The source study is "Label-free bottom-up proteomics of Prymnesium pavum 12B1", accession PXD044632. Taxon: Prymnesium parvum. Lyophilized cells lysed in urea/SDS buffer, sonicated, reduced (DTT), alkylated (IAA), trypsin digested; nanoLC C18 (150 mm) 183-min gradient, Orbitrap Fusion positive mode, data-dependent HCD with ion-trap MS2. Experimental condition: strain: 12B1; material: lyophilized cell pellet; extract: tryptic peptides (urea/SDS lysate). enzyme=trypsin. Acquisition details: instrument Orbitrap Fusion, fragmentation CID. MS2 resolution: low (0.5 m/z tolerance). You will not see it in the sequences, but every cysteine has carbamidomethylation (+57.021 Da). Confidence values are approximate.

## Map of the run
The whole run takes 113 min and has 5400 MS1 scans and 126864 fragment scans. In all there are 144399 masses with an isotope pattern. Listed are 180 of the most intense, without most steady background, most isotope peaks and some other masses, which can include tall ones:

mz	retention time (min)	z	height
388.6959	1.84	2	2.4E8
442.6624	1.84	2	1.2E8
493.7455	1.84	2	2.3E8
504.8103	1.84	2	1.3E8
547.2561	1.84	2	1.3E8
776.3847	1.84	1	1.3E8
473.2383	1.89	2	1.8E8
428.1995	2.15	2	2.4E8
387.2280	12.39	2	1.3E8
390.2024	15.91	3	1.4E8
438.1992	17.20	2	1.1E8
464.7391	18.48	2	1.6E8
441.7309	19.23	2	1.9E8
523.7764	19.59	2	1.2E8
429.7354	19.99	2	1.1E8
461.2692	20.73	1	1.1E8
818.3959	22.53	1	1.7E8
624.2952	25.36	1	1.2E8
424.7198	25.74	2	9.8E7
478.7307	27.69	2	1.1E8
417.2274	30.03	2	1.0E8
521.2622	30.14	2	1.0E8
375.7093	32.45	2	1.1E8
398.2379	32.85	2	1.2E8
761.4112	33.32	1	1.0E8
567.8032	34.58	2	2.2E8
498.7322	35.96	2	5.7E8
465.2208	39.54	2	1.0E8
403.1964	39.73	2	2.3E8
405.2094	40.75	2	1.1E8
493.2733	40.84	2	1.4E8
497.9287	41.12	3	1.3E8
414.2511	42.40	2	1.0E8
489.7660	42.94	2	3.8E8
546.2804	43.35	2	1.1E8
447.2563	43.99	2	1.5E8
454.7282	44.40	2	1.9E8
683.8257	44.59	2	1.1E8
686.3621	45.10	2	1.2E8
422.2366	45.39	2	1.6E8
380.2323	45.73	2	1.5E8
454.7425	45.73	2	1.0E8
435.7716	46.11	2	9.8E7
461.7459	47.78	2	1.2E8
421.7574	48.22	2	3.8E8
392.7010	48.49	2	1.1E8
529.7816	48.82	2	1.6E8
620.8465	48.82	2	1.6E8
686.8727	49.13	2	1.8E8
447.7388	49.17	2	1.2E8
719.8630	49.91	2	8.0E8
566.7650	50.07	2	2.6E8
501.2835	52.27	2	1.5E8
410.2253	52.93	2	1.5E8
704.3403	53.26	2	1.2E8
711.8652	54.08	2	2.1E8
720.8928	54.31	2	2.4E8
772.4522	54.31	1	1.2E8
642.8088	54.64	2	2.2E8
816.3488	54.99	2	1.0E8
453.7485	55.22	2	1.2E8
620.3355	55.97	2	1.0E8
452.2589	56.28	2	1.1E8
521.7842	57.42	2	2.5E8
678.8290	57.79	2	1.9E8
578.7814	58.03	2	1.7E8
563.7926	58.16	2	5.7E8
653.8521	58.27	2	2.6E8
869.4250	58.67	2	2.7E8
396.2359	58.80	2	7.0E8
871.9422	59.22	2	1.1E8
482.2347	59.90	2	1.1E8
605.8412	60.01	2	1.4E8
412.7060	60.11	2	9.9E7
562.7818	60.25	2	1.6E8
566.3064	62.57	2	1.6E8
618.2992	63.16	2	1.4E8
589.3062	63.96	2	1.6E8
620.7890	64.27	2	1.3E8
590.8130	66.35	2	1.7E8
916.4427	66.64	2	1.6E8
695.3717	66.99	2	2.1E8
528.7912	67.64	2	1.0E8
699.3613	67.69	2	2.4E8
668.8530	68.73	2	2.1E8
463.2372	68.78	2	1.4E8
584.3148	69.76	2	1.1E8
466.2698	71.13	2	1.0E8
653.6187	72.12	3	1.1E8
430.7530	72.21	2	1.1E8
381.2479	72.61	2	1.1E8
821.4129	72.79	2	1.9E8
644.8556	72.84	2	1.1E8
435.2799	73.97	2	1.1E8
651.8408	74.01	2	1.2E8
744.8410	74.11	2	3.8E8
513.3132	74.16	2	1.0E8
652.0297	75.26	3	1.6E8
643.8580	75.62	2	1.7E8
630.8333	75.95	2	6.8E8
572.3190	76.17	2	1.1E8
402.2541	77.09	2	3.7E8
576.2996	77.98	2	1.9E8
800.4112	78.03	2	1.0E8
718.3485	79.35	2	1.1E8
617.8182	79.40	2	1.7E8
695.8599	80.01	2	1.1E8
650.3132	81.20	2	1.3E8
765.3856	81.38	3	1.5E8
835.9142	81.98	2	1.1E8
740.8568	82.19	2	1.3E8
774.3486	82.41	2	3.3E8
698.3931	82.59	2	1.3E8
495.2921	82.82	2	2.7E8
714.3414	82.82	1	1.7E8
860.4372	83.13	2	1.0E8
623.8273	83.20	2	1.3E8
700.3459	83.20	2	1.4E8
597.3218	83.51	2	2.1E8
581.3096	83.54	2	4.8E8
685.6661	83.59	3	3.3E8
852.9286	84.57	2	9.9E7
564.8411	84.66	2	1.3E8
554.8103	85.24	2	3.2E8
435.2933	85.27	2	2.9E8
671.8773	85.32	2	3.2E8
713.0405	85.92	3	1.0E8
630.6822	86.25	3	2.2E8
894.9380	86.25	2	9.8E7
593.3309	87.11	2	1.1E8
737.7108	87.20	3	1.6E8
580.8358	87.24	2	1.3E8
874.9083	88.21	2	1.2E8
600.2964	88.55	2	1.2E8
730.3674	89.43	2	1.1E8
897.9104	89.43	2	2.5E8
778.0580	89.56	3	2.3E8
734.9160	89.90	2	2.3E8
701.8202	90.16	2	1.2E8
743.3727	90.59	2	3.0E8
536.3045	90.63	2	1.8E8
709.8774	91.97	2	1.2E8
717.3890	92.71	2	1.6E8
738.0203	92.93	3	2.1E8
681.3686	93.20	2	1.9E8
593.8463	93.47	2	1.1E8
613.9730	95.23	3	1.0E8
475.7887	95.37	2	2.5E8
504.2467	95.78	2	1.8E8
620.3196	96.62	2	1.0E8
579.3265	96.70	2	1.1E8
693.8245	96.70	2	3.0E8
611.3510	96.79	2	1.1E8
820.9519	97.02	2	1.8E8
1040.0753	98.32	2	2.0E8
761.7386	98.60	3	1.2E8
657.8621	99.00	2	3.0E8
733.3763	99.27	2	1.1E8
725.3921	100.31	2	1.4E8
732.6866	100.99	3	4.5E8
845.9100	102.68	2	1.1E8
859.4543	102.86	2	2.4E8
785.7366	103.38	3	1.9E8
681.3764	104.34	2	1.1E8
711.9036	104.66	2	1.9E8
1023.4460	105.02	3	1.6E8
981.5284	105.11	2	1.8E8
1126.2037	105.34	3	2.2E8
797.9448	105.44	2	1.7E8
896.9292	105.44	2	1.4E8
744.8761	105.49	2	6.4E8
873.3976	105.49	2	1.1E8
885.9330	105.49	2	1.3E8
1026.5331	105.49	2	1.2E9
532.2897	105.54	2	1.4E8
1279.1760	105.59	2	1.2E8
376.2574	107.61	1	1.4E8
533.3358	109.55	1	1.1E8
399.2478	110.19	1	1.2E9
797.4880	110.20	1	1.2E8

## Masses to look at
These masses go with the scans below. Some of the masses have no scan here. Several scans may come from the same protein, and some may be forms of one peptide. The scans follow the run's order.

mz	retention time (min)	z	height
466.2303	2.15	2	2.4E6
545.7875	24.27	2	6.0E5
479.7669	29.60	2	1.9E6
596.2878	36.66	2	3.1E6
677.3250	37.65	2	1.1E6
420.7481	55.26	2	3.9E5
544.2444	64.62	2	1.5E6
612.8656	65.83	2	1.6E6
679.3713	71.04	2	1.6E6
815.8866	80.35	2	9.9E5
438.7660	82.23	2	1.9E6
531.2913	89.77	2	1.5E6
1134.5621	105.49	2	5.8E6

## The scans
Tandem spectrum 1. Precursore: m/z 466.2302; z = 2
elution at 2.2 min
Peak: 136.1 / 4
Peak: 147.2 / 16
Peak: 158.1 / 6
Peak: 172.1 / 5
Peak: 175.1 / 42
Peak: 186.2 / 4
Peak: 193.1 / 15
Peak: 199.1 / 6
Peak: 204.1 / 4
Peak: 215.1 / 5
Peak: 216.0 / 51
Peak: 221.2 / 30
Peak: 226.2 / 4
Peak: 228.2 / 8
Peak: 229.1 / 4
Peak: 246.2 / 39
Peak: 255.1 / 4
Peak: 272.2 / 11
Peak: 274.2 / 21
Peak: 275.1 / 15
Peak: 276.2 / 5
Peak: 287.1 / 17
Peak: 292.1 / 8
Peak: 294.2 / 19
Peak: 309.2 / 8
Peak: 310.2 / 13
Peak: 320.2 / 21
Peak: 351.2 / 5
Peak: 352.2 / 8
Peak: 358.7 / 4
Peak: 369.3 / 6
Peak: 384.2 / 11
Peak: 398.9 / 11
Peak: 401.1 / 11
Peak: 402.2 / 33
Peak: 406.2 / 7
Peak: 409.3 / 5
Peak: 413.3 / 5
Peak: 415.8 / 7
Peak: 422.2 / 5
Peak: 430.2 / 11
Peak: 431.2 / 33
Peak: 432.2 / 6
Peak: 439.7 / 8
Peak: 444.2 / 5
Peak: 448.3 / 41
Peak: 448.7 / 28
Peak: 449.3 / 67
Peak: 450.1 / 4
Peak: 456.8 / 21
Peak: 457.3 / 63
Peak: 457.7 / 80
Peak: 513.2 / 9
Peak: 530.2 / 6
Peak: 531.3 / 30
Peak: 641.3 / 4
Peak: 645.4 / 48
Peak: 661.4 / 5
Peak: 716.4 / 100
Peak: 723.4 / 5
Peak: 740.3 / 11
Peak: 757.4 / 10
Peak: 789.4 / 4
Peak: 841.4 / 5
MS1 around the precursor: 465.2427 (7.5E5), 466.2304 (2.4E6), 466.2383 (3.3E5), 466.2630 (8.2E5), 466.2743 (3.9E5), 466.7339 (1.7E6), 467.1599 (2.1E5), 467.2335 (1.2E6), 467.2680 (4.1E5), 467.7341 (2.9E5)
Match: TNANEQVR
Estimated probability: 99%
Protein: Importin N-terminal domain-containing protein (AB1Y20_006547, A0AB34J0Z6)
Matched peaks: 158.1 -> y1-NH3 | 175.1 -> y1 | 199.1 -> b2-NH3 | 216.0 -> b2 | 274.2 -> y2 | 287.1 -> b3 | 358.7 -> y6++ | 384.2 -> y3-H2O or b4-NH3 | 401.1 -> b4 | 402.2 -> y3 | 415.8 -> y7++ | 457.3 -> precursor-H2O++ | 513.2 -> b5-NH3 | 530.2 -> b5 | 531.3 -> y4 | 641.3 -> b6-NH3 | 645.4 -> y5 | 716.4 -> y6 | 740.3 -> b7-NH3 | 757.4 -> b7

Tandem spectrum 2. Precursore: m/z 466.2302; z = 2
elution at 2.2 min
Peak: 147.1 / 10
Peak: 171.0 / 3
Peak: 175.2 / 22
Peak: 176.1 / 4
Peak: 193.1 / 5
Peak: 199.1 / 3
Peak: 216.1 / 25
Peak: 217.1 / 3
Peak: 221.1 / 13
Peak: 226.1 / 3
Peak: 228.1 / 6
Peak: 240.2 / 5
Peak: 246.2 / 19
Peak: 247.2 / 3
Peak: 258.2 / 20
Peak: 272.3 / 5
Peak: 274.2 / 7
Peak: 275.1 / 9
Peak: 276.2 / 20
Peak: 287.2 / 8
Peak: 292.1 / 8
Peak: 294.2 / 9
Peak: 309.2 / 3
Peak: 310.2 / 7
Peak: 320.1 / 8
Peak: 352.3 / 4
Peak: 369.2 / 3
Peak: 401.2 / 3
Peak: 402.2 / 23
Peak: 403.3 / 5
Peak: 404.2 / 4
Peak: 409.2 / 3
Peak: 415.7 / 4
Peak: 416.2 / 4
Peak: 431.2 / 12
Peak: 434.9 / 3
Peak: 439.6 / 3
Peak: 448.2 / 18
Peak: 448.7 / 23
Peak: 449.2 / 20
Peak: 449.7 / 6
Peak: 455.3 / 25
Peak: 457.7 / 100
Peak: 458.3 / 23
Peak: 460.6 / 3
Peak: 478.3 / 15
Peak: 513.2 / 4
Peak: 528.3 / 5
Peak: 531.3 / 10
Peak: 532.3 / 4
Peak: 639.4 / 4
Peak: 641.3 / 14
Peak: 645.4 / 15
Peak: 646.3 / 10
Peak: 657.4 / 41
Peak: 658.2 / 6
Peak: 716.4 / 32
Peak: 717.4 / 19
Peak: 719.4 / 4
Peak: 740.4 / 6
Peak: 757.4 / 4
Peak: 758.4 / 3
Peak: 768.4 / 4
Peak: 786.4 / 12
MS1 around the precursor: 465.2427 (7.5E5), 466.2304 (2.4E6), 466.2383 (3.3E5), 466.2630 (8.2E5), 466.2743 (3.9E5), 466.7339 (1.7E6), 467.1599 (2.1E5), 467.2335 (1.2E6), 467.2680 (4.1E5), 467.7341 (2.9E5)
Same precursor as scan 1 and at about the same time. Shared peaks include scan 1's b7, y1, y2, y3, y4, y5, y6 and y7++.
Match: TNANEQVR
Estimated probability: 99%
Protein: Importin N-terminal domain-containing protein (AB1Y20_006547, A0AB34J0Z6)
Matched peaks: 175.2 -> y1 | 199.1 -> b2-NH3 | 216.1 -> b2 | 274.2 -> y2 | 287.2 -> b3 | 401.2 -> b4 | 402.2 -> y3 | 403.3 -> y3 isotope | 415.7 -> y7++ | 457.7 -> precursor-H2O++ | 531.3 -> y4 | 532.3 -> y4 isotope | 641.3 -> b6-NH3 | 645.4 -> y5 | 716.4 -> y6 | 717.4 -> y6 isotope | 740.4 -> b7-NH3 | 757.4 -> b7

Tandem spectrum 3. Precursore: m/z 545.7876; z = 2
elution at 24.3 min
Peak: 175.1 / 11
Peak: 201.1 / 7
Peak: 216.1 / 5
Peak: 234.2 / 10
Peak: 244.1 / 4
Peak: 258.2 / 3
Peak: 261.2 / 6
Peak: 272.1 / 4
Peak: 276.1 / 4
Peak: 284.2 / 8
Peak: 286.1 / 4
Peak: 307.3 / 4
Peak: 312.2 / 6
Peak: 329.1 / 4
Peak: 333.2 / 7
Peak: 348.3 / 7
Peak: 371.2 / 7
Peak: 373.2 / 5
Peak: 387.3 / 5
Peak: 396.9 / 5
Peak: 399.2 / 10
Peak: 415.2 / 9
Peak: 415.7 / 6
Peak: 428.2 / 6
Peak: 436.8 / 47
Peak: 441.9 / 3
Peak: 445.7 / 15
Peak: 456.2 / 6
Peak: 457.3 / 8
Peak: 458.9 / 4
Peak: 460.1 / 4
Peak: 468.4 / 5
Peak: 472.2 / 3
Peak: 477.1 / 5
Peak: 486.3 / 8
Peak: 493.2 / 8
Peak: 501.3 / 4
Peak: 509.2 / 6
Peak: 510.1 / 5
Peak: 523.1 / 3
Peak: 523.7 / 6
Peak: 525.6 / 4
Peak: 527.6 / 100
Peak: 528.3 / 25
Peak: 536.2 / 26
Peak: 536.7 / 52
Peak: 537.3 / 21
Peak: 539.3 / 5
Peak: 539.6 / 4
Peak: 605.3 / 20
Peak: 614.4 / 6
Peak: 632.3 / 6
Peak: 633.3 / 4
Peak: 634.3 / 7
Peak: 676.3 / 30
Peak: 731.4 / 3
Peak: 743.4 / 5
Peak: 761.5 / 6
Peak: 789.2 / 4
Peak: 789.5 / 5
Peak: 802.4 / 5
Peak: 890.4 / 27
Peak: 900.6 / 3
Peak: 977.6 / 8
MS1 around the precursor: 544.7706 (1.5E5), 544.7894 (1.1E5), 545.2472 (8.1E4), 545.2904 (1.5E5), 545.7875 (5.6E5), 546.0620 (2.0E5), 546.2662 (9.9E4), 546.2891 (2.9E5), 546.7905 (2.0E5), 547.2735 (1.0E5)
Match: ISTLAQESNK
Estimated probability: 99%
Protein: DDRGK domain-containing protein 1 (AB1Y20_022166, A0AB34JF29)
Matched peaks: 201.1 -> b2 | 244.1 -> y2-NH3 | 261.2 -> y2 | 284.2 -> b3-H2O | 348.3 -> y3 | 387.3 -> a4 | 415.2 -> b4 | 436.8 -> y8-H2O++ | 445.7 -> y8++ | 486.3 -> b5 | 536.7 -> precursor-H2O++ | 605.3 -> y5 | 614.4 -> b6 | 676.3 -> y6 | 743.4 -> b7 | 789.5 -> y7 | 802.4 -> a8 | 890.4 -> y8 | 977.6 -> y9

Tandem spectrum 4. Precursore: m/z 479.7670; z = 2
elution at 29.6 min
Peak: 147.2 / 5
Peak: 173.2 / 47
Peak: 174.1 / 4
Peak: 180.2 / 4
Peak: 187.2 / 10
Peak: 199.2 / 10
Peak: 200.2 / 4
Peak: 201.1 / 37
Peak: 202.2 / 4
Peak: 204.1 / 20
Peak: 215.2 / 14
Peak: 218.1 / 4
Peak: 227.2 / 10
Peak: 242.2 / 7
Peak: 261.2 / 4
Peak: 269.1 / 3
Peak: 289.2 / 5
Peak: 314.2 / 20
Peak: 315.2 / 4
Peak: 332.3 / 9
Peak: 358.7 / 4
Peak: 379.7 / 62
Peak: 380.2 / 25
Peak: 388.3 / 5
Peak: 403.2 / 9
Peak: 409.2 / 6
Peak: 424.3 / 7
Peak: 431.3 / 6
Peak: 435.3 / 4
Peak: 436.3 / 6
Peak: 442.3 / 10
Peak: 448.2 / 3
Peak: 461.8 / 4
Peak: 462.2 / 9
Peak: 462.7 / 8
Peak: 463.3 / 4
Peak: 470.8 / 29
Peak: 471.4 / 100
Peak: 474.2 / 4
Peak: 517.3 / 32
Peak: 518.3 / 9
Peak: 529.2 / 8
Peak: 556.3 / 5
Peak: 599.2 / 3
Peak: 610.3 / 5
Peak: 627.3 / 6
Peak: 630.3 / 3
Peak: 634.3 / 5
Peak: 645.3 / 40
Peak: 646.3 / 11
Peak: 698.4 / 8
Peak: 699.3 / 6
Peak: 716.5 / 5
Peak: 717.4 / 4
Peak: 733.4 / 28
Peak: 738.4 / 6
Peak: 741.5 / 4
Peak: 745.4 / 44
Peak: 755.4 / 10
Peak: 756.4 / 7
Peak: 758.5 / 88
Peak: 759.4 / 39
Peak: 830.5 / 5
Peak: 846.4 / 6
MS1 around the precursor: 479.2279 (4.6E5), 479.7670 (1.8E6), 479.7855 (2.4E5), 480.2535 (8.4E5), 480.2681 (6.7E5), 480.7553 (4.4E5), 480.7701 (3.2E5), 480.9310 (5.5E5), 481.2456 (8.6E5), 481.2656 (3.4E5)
Match: SILQNAQGK
Estimated probability: 99%
Protein: Importin N-terminal domain-containing protein (AB1Y20_006547, A0AB34J0Z6)
Matched peaks: 147.2 -> y1 | 173.2 -> a2 | 201.1 -> b2 | 204.1 -> y2 | 314.2 -> b3 | 332.3 -> y3 | 379.7 -> y7++ | 403.2 -> y4 | 424.3 -> b4-H2O | 436.3 -> y8++ | 442.3 -> b4 | 470.8 -> precursor-H2O++ | 517.3 -> y5 | 518.3 -> y5 isotope | 556.3 -> b5 | 610.3 -> b6-NH3 | 627.3 -> b6 | 645.3 -> y6 | 646.3 -> y6 isotope | 738.4 -> b7-NH3 | 741.5 -> y7-NH3 | 755.4 -> b7 | 756.4 -> b7 isotope | 758.5 -> y7 | 759.4 -> y7 isotope

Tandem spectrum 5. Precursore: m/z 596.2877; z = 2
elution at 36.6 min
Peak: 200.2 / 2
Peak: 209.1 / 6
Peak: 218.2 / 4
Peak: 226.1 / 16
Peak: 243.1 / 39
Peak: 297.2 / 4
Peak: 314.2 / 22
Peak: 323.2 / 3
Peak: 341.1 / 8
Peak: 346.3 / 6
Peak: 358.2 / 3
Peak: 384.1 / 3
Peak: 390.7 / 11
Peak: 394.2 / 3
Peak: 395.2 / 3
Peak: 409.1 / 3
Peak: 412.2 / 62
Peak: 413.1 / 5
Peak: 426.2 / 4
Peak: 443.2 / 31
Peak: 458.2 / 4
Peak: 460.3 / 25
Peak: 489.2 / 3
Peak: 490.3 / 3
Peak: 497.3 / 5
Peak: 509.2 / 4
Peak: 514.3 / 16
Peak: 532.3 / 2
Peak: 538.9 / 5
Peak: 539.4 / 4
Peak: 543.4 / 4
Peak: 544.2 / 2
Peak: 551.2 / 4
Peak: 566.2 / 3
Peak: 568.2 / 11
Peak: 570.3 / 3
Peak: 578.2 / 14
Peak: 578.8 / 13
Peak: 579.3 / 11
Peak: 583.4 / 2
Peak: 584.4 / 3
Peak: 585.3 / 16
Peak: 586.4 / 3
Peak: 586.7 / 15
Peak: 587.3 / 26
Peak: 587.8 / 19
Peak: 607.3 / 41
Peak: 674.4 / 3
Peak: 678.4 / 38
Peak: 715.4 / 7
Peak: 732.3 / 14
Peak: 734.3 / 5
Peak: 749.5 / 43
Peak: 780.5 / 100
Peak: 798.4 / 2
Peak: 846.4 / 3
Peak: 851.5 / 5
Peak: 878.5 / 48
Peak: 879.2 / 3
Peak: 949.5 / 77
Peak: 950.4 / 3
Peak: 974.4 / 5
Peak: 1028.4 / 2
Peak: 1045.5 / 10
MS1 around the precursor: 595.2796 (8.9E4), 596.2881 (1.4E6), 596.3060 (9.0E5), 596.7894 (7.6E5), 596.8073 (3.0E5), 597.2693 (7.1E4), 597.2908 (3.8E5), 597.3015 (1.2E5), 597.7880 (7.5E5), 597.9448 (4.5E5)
Match: NQAEAAFNQAK
Estimated probability: 99%
Protein: Importin N-terminal domain-containing protein (AB1Y20_006547, A0AB34J0Z6)
Matched peaks: 200.2 -> y2-H2O | 218.2 -> y2 | 226.1 -> b2-NH3 | 243.1 -> b2 | 297.2 -> b3-NH3 | 314.2 -> b3 | 346.3 -> y3 | 426.2 -> b4-NH3 | 443.2 -> b4 | 460.3 -> y4 | 497.3 -> b5-NH3 | 514.3 -> b5 | 539.4 -> y10++ | 568.2 -> b6-NH3 | 585.3 -> b6 | 586.4 -> b6 isotope | 587.3 -> precursor-H2O++ | 607.3 -> y5 | 678.4 -> y6 | 715.4 -> b7-NH3 | 732.3 -> b7 | 749.5 -> y7 | 846.4 -> b8 | 878.5 -> y8 | 949.5 -> y9 | 950.4 -> y9 isotope | 974.4 -> b9 | 1028.4 -> b10-NH3 | 1045.5 -> b10

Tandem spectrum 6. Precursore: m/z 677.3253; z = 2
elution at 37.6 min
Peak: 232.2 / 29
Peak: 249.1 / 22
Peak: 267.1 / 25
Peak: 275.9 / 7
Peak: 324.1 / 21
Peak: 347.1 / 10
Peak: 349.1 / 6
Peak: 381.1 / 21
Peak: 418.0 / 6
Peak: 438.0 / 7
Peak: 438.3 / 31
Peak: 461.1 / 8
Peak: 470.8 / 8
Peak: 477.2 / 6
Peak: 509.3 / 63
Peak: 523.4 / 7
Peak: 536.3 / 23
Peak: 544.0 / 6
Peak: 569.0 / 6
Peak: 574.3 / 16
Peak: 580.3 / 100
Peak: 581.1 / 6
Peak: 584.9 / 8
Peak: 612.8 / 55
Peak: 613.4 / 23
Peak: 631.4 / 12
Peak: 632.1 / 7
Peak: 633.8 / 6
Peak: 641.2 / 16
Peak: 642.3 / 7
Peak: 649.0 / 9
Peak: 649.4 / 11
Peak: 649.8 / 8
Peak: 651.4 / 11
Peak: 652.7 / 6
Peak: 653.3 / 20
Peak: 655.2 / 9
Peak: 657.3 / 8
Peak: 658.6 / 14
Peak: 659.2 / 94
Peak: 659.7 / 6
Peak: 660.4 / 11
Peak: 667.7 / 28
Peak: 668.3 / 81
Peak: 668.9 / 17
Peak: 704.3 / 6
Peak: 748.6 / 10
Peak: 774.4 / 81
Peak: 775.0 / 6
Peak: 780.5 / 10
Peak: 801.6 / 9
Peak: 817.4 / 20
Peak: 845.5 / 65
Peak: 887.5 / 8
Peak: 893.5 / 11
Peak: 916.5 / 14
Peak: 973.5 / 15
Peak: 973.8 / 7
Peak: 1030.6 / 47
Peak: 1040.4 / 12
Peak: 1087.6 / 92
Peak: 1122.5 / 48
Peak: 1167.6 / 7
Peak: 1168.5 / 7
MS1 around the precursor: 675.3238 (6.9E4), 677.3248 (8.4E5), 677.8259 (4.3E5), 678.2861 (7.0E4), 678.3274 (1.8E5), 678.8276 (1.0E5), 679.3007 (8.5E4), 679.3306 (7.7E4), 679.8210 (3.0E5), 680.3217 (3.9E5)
Match: [Acetyl]-SHGGGAAVTLNDGR
Estimated probability: 99%
Protein: NADP-dependent oxidoreductase domain-containing protein (AB1Y20_017853, A0AB34JMG1)
Matched peaks: 232.2 -> y2 | 249.1 -> b2-H2O | 267.1 -> b2 | 324.1 -> b3 | 347.1 -> y3 | 381.1 -> b4 | 438.3 -> b5 | 461.1 -> y4 | 509.3 -> b6 | 574.3 -> y5 | 580.3 -> b7 | 581.1 -> b7 isotope | 612.8 -> y13++ | 657.3 -> y6-H2O | 668.3 -> precursor-H2O++ | 774.4 -> y7 | 780.5 -> b9 | 845.5 -> y8 | 893.5 -> b10 | 916.5 -> y9 | 973.5 -> y10 | 1030.6 -> y11 | 1087.6 -> y12 | 1122.5 -> b12

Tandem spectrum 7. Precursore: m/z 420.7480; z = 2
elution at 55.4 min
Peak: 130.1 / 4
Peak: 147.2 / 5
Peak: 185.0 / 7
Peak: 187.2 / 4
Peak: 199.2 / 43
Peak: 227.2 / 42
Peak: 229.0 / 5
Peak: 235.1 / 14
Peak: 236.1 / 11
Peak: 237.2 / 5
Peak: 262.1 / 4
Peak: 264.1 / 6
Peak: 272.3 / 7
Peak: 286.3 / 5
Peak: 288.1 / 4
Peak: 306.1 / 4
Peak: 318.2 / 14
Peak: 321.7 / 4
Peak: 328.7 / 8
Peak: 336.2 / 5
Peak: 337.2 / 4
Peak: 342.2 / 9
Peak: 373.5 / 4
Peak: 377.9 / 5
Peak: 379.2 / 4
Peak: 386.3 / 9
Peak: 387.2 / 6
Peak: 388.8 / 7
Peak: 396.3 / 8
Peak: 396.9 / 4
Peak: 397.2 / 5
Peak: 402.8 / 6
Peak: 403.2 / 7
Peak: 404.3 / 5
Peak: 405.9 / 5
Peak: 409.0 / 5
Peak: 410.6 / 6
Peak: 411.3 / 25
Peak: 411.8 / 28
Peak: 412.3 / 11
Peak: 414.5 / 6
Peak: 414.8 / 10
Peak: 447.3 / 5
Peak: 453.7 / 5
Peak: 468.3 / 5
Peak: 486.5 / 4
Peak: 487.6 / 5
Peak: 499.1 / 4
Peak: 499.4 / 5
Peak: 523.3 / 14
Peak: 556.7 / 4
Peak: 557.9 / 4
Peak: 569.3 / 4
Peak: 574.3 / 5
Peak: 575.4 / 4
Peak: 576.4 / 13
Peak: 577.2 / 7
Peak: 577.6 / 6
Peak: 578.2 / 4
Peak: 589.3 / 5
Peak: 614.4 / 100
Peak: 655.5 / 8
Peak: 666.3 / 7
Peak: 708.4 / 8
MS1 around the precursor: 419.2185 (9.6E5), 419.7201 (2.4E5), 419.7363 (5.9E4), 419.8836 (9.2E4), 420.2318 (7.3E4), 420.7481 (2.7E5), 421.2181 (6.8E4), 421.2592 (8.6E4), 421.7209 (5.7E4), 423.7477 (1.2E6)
Match: LIDLNPR
Estimated probability: 90%
Protein: DDRGK domain-containing protein 1 (AB1Y20_022166, A0AB34JF29)
Matched peaks: 199.2 -> a2 | 227.2 -> b2 | 272.3 -> y2 | 342.2 -> b3 | 386.3 -> y3 | 411.8 -> precursor-H2O++ | 499.4 -> y4 | 569.3 -> b5 | 614.4 -> y5 | 666.3 -> b6

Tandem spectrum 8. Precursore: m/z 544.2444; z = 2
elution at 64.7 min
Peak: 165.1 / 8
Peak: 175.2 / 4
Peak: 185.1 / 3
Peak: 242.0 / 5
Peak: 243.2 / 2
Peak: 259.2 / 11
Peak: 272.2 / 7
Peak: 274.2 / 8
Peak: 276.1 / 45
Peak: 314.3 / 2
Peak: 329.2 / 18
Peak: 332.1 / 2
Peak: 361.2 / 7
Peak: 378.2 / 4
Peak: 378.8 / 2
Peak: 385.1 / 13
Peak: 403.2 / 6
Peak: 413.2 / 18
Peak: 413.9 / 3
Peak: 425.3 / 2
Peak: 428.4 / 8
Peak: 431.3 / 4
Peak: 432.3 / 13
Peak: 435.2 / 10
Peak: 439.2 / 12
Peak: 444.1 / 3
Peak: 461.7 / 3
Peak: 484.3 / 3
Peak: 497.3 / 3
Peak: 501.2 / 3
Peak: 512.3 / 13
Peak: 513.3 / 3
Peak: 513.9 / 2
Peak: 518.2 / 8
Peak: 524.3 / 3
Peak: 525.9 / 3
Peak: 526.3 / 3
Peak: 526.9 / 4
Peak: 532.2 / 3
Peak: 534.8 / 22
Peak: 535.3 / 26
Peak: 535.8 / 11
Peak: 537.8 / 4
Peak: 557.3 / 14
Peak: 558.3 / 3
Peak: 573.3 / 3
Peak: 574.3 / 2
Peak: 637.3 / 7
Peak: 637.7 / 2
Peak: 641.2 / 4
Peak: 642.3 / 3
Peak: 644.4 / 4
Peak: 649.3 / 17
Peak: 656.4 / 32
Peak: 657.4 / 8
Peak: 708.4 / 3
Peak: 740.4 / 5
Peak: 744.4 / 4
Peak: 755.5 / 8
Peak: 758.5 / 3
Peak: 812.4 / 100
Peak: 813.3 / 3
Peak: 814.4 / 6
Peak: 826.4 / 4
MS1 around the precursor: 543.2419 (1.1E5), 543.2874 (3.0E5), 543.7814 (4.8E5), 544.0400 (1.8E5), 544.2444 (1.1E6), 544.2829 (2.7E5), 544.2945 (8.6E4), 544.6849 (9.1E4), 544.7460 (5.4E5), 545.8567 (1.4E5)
Match: FQYMDEVR
Estimated probability: 99%
Protein: Importin N-terminal domain-containing protein (AB1Y20_006547, A0AB34J0Z6)
Matched peaks: 175.2 -> y1 | 259.2 -> b2-NH3 | 274.2 -> y2 | 276.1 -> b2 | 385.1 -> y3-H2O | 403.2 -> y3 | 439.2 -> b3 | 501.2 -> y4-NH3 | 518.2 -> y4 | 535.3 -> precursor-H2O++ | 649.3 -> y5 | 812.4 -> y6 | 813.3 -> y6 isotope | 814.4 -> b6

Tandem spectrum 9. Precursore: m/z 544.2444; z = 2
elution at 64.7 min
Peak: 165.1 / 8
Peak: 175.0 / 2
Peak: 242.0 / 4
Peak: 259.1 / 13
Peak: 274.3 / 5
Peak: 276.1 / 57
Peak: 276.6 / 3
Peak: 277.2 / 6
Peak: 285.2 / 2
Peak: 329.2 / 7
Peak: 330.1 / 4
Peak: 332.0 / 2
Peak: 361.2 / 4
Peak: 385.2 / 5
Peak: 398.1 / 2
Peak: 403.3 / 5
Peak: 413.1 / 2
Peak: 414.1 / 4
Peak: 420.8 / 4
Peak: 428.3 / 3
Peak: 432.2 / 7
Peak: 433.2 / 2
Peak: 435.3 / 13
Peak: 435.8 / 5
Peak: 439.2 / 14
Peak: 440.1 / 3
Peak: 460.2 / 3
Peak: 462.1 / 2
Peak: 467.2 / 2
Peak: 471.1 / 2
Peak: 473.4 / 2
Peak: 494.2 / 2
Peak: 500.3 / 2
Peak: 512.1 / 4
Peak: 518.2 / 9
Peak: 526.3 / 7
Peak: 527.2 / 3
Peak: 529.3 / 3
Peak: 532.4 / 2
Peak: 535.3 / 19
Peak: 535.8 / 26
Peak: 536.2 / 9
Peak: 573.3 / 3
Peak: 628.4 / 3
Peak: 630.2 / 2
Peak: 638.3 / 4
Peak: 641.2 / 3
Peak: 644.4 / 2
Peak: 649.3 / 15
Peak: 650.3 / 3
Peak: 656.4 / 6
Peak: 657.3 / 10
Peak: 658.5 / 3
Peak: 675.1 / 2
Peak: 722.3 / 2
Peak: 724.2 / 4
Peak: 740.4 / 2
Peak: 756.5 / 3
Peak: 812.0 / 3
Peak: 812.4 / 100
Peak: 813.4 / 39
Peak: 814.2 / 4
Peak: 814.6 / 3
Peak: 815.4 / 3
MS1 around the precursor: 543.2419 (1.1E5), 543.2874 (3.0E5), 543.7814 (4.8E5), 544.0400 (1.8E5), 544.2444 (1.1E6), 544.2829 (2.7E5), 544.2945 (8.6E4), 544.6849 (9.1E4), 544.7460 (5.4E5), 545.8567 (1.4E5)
Same precursor as scan 8 and at about the same time. Shared peaks include scan 8's b2, b3, y2, y3, y4, y5 and y6.
Match: FQYMDEVR
Estimated probability: 99%
Protein: Importin N-terminal domain-containing protein (AB1Y20_006547, A0AB34J0Z6)
Matched peaks: 259.1 -> b2-NH3 | 274.3 -> y2 | 276.1 -> b2 | 385.2 -> y3-H2O | 403.3 -> y3 | 439.2 -> b3 | 440.1 -> b3 isotope | 500.3 -> y4-H2O | 518.2 -> y4 | 535.3 -> precursor-H2O++ | 649.3 -> y5 | 650.3 -> y5 isotope | 657.3 -> a5 | 812.4 -> y6 | 813.4 -> y6 isotope

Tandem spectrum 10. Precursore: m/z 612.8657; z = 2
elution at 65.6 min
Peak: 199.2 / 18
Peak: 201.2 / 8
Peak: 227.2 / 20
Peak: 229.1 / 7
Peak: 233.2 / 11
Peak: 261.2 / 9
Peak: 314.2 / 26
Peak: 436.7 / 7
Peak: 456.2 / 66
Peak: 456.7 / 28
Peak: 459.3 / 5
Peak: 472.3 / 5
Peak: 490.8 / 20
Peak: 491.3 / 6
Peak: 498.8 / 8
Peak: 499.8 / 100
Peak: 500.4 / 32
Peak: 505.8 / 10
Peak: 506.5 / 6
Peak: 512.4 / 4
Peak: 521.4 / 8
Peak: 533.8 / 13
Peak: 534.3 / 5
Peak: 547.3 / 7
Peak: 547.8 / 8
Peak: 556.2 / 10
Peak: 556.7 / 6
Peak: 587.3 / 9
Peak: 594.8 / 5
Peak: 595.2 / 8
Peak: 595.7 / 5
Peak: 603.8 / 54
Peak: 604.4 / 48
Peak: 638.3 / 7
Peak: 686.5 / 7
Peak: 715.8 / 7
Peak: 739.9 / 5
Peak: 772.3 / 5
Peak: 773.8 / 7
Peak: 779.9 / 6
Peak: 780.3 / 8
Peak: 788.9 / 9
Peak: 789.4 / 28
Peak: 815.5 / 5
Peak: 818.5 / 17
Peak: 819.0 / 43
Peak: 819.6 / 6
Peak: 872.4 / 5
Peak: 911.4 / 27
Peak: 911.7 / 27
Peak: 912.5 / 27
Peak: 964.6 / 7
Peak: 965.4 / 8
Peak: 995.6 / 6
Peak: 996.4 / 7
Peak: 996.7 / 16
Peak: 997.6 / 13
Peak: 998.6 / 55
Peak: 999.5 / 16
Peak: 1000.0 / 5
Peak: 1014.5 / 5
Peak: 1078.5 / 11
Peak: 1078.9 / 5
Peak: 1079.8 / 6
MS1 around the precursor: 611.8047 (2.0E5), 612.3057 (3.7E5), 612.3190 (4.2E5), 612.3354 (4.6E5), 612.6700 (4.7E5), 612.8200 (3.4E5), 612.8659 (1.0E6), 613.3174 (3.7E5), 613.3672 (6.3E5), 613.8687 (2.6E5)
Match: LLSPQVQQALK
Estimated probability: 99%
Protein: Importin N-terminal domain-containing protein (AB1Y20_006547, A0AB34J0Z6)
Matched peaks: 199.2 -> a2 | 227.2 -> b2 | 314.2 -> b3 | 456.2 -> y8++ | 459.3 -> y4 | 490.8 -> y9-H2O++ | 499.8 -> y9++ | 521.4 -> b5-H2O | 556.2 -> y10++ | 587.3 -> y5 | 603.8 -> precursor-H2O++ | 638.3 -> b6 | 686.5 -> y6 | 911.4 -> y8 | 965.4 -> b9 | 998.6 -> y9 | 999.5 -> y9 isotope | 1078.5 -> b10

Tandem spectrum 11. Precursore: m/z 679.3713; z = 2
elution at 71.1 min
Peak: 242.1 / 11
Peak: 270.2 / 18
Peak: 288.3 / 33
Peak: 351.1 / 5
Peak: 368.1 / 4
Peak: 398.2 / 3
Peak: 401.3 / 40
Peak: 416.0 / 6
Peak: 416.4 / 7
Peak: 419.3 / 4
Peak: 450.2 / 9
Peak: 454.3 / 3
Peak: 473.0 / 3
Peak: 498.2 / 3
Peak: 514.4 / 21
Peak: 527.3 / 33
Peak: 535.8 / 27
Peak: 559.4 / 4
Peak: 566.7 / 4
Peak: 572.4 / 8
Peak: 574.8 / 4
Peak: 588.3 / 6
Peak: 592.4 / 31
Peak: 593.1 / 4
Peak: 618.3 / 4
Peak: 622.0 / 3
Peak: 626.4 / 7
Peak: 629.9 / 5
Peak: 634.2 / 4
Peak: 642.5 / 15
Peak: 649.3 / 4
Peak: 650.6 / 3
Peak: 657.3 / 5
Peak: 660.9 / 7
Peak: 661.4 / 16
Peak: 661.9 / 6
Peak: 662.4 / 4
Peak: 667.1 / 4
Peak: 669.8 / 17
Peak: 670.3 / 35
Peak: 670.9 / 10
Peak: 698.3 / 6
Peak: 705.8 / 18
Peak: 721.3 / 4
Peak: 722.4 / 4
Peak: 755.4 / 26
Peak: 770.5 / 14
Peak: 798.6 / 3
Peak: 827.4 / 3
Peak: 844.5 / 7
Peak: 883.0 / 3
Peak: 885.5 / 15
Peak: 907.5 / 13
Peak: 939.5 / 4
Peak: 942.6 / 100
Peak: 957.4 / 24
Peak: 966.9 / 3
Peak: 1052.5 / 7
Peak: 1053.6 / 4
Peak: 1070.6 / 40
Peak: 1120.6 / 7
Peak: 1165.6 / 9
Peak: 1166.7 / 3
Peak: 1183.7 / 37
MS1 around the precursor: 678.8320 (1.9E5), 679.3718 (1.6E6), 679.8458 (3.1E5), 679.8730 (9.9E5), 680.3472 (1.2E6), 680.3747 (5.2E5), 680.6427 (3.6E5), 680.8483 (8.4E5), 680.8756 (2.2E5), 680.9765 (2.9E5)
Match: SSLQGDQQLLIR
Estimated probability: 99%
Protein: Importin N-terminal domain-containing protein (AB1Y20_006547, A0AB34J0Z6)
Matched peaks: 270.2 -> b3-H2O | 288.3 -> y2 | 398.2 -> b4-H2O | 401.3 -> y3 | 416.4 -> b4 | 514.4 -> y4 | 535.8 -> y9++ | 588.3 -> b6 | 592.4 -> y10++ | 642.5 -> y5 | 670.3 -> precursor-H2O++ | 698.3 -> b7-H2O | 770.5 -> y6 | 827.4 -> b8-NH3 | 844.5 -> b8 | 885.5 -> y7 | 939.5 -> b9-H2O | 942.6 -> y8 | 957.4 -> b9 | 1070.6 -> y9 | 1165.6 -> b11-H2O | 1183.7 -> y10

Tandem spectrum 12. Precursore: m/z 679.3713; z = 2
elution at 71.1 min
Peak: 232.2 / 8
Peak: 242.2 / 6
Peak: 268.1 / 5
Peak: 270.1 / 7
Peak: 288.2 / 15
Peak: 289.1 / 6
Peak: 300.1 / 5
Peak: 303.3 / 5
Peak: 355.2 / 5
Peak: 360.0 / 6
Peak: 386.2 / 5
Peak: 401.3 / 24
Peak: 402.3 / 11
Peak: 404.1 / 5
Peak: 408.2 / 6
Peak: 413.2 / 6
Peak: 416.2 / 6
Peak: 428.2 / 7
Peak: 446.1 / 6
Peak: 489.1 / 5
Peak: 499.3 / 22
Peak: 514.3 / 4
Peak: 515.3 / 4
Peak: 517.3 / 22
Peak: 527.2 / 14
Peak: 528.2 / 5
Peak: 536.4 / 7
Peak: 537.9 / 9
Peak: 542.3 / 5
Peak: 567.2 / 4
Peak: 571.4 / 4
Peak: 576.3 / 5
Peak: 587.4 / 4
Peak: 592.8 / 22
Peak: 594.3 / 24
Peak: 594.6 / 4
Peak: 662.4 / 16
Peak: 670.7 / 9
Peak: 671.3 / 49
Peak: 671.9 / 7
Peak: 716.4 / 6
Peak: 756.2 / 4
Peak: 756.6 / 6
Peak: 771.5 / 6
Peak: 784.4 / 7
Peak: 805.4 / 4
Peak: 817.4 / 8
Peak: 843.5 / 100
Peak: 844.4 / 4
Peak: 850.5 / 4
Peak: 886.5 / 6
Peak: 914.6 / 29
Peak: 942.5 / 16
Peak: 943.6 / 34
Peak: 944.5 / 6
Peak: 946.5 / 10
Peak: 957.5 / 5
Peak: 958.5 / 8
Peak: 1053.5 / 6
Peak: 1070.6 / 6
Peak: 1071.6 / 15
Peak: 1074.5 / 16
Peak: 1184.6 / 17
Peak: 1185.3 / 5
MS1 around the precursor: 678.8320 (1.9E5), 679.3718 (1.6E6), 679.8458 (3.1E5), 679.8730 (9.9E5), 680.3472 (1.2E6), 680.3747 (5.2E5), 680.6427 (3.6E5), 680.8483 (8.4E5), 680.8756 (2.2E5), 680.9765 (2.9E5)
Same precursor as scan 11 and at about the same time. Recurring here: scan 11's b4, b9, y3, y4, y8 and y10++.
Match: SSLQGDQQLLIR
Estimated probability: 99%
Protein: Importin N-terminal domain-containing protein (AB1Y20_006547, A0AB34J0Z6)
Matched peaks: 288.2 -> y2 or b3 | 401.3 -> y3 | 416.2 -> b4 | 514.3 -> y4 | 592.8 -> y10++ | 671.3 -> precursor-NH3++ | 716.4 -> b7 | 942.5 -> y8 | 957.5 -> b9

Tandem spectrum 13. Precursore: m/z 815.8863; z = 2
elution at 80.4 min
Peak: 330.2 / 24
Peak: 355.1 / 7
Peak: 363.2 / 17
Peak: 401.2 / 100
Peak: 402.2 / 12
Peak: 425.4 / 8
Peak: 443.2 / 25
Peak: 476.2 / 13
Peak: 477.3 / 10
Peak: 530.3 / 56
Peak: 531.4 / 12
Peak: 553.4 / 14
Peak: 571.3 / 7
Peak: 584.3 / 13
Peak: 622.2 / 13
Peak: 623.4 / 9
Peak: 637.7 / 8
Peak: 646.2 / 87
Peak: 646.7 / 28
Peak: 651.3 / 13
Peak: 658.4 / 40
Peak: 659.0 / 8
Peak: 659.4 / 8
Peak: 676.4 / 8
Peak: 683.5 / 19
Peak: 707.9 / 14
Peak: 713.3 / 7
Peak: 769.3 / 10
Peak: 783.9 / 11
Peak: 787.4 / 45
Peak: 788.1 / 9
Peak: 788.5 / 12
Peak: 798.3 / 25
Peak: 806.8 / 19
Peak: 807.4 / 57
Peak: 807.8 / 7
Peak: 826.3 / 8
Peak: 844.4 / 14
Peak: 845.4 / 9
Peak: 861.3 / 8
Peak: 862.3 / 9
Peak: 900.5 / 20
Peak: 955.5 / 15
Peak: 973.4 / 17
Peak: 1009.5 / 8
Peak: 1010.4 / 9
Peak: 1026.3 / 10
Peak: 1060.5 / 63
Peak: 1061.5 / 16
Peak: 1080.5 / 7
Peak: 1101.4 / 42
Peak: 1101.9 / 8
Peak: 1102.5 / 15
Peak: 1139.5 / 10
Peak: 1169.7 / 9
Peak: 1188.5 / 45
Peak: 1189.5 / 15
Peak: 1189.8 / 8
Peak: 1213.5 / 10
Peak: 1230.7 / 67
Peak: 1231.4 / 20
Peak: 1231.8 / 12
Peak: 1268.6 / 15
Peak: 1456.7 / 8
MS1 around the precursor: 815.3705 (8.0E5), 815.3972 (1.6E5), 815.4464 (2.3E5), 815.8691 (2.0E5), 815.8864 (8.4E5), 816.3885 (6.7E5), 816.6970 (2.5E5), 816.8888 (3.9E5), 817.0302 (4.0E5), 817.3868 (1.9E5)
Match: SELLQCIEQEPER
Estimated probability: 99%
Protein: Importin N-terminal domain-containing protein (AB1Y20_006547, A0AB34J0Z6)
Matched peaks: 330.2 -> b3 | 401.2 -> y3 | 402.2 -> y3 isotope | 425.4 -> b4-H2O | 443.2 -> b4 | 530.3 -> y4 | 531.4 -> y4 isotope | 571.3 -> b5 | 651.3 -> y10++ | 658.4 -> y5 | 707.9 -> y11++ | 713.3 -> b6-H2O | 769.3 -> y6-H2O | 787.4 -> y6 | 806.8 -> precursor-H2O++ | 826.3 -> b7-H2O | 844.4 -> b7 | 845.4 -> b7 isotope | 900.5 -> y7 | 955.5 -> b8-H2O | 973.4 -> b8 | 1060.5 -> y8 | 1061.5 -> y8 isotope | 1101.4 -> b9 | 1188.5 -> y9 | 1189.5 -> y9 isotope | 1213.5 -> b10-NH3 | 1230.7 -> b10 | 1456.7 -> b12

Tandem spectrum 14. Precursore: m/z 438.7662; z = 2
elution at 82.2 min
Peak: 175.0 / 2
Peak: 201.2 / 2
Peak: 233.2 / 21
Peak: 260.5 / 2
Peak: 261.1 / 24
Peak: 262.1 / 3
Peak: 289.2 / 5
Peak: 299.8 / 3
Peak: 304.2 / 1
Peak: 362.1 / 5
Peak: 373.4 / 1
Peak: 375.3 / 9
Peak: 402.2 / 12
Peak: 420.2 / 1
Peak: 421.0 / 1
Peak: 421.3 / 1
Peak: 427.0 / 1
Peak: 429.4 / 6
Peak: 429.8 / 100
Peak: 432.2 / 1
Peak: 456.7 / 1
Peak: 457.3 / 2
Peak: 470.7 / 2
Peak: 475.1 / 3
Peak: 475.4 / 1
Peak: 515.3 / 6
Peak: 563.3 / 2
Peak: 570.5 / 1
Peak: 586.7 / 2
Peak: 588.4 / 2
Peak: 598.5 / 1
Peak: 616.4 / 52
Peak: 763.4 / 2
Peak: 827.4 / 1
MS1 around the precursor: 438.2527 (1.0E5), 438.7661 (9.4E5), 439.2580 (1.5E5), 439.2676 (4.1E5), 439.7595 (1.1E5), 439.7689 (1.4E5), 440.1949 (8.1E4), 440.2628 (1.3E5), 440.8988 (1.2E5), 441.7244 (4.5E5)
Match: LFTLLNR
Estimated probability: 99%
Protein: Importin N-terminal domain-containing protein (AB1Y20_006547, A0AB34J0Z6)
Matched peaks: 233.2 -> a2 | 261.1 -> b2 | 289.2 -> y2 | 299.8 -> y5-H2O++ | 362.1 -> b3 | 402.2 -> y3 | 429.8 -> precursor-H2O++ | 457.3 -> b4-H2O | 475.1 -> b4 | 515.3 -> y4 | 588.4 -> b5 | 616.4 -> y5

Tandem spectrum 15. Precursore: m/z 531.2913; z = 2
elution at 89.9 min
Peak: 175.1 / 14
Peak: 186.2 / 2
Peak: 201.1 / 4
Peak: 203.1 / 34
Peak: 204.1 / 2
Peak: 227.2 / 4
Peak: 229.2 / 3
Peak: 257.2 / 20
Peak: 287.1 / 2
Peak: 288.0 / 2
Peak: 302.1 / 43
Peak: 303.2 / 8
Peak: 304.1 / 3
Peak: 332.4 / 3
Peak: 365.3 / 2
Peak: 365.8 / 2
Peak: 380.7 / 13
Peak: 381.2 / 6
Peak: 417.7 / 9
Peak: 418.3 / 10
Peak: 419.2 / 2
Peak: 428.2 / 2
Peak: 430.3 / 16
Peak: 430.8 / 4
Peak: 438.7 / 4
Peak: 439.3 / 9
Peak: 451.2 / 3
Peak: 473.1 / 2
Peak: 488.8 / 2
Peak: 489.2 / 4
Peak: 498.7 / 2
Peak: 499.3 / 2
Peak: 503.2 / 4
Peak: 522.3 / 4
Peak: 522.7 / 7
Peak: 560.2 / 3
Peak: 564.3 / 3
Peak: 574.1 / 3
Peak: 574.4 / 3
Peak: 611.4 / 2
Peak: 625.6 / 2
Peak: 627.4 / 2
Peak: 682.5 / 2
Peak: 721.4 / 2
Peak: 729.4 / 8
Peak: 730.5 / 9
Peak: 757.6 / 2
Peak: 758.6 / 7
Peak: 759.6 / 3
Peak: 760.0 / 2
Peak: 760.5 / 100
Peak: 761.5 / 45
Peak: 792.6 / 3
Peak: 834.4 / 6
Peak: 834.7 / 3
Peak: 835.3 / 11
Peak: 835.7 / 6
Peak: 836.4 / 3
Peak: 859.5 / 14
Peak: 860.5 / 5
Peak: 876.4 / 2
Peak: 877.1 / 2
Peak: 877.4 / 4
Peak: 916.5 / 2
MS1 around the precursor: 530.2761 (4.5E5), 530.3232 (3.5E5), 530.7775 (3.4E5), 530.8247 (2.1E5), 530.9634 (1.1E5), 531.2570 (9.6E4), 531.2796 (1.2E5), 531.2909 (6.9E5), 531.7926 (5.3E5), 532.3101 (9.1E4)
Match: AMVPVLFER
Estimated probability: 99%
Protein: Importin N-terminal domain-containing protein (AB1Y20_006547, A0AB34J0Z6)
Matched peaks: 175.1 -> a2 or y1 | 203.1 -> b2 | 287.1 -> y2-NH3 | 302.1 -> b3 | 380.7 -> y6++ | 430.3 -> y7++ | 451.2 -> y3 | 522.3 -> precursor-H2O++ | 564.3 -> y4 | 611.4 -> b6 | 730.5 -> a7 | 758.6 -> b7 | 759.6 -> b7 isotope | 760.5 -> y6 | 761.5 -> y6 isotope | 859.5 -> y7 | 860.5 -> y7 isotope

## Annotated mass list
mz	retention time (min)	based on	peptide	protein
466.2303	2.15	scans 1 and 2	TNANEQVR	Importin N-terminal domain-containing protein (A0AB34J0Z6)
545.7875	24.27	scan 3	ISTLAQESNK	DDRGK domain-containing protein 1 (A0AB34JF29)
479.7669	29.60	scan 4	SILQNAQGK	Importin N-terminal domain-containing protein (A0AB34J0Z6)
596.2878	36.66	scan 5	NQAEAAFNQAK	Importin N-terminal domain-containing protein (A0AB34J0Z6)
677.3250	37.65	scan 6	[Acetyl]-SHGGGAAVTLNDGR	NADP-dependent oxidoreductase domain-containing protein (A0AB34JMG1)
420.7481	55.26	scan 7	LIDLNPR	DDRGK domain-containing protein 1 (A0AB34JF29)
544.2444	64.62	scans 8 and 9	FQYMDEVR	Importin N-terminal domain-containing protein (A0AB34J0Z6)
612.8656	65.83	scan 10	LLSPQVQQALK	Importin N-terminal domain-containing protein (A0AB34J0Z6)
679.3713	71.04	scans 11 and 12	SSLQGDQQLLIR	Importin N-terminal domain-containing protein (A0AB34J0Z6)
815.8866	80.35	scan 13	SELLQCIEQEPER	Importin N-terminal domain-containing protein (A0AB34J0Z6)
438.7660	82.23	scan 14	LFTLLNR	Importin N-terminal domain-containing protein (A0AB34J0Z6)
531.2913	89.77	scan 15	AMVPVLFER	Importin N-terminal domain-containing protein (A0AB34J0Z6)
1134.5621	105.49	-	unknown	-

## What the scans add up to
- Scans 1, 2, 4, 5, 8, 9, 10, 11, 12, 13, 14 and 15: 9 peptides of Importin N-terminal domain-containing protein (AB1Y20_006547, A0AB34J0Z6). These scans cover residues 235-245, 261-268, 295-318, 393-404, 576-584, 710-716, 753-761 and 929-936 of its 1326 residues.
- Scans 3 and 7: 2 peptides of DDRGK domain-containing protein 1 (AB1Y20_022166, A0AB34JF29). These scans cover residues 307-323 of its 344 residues.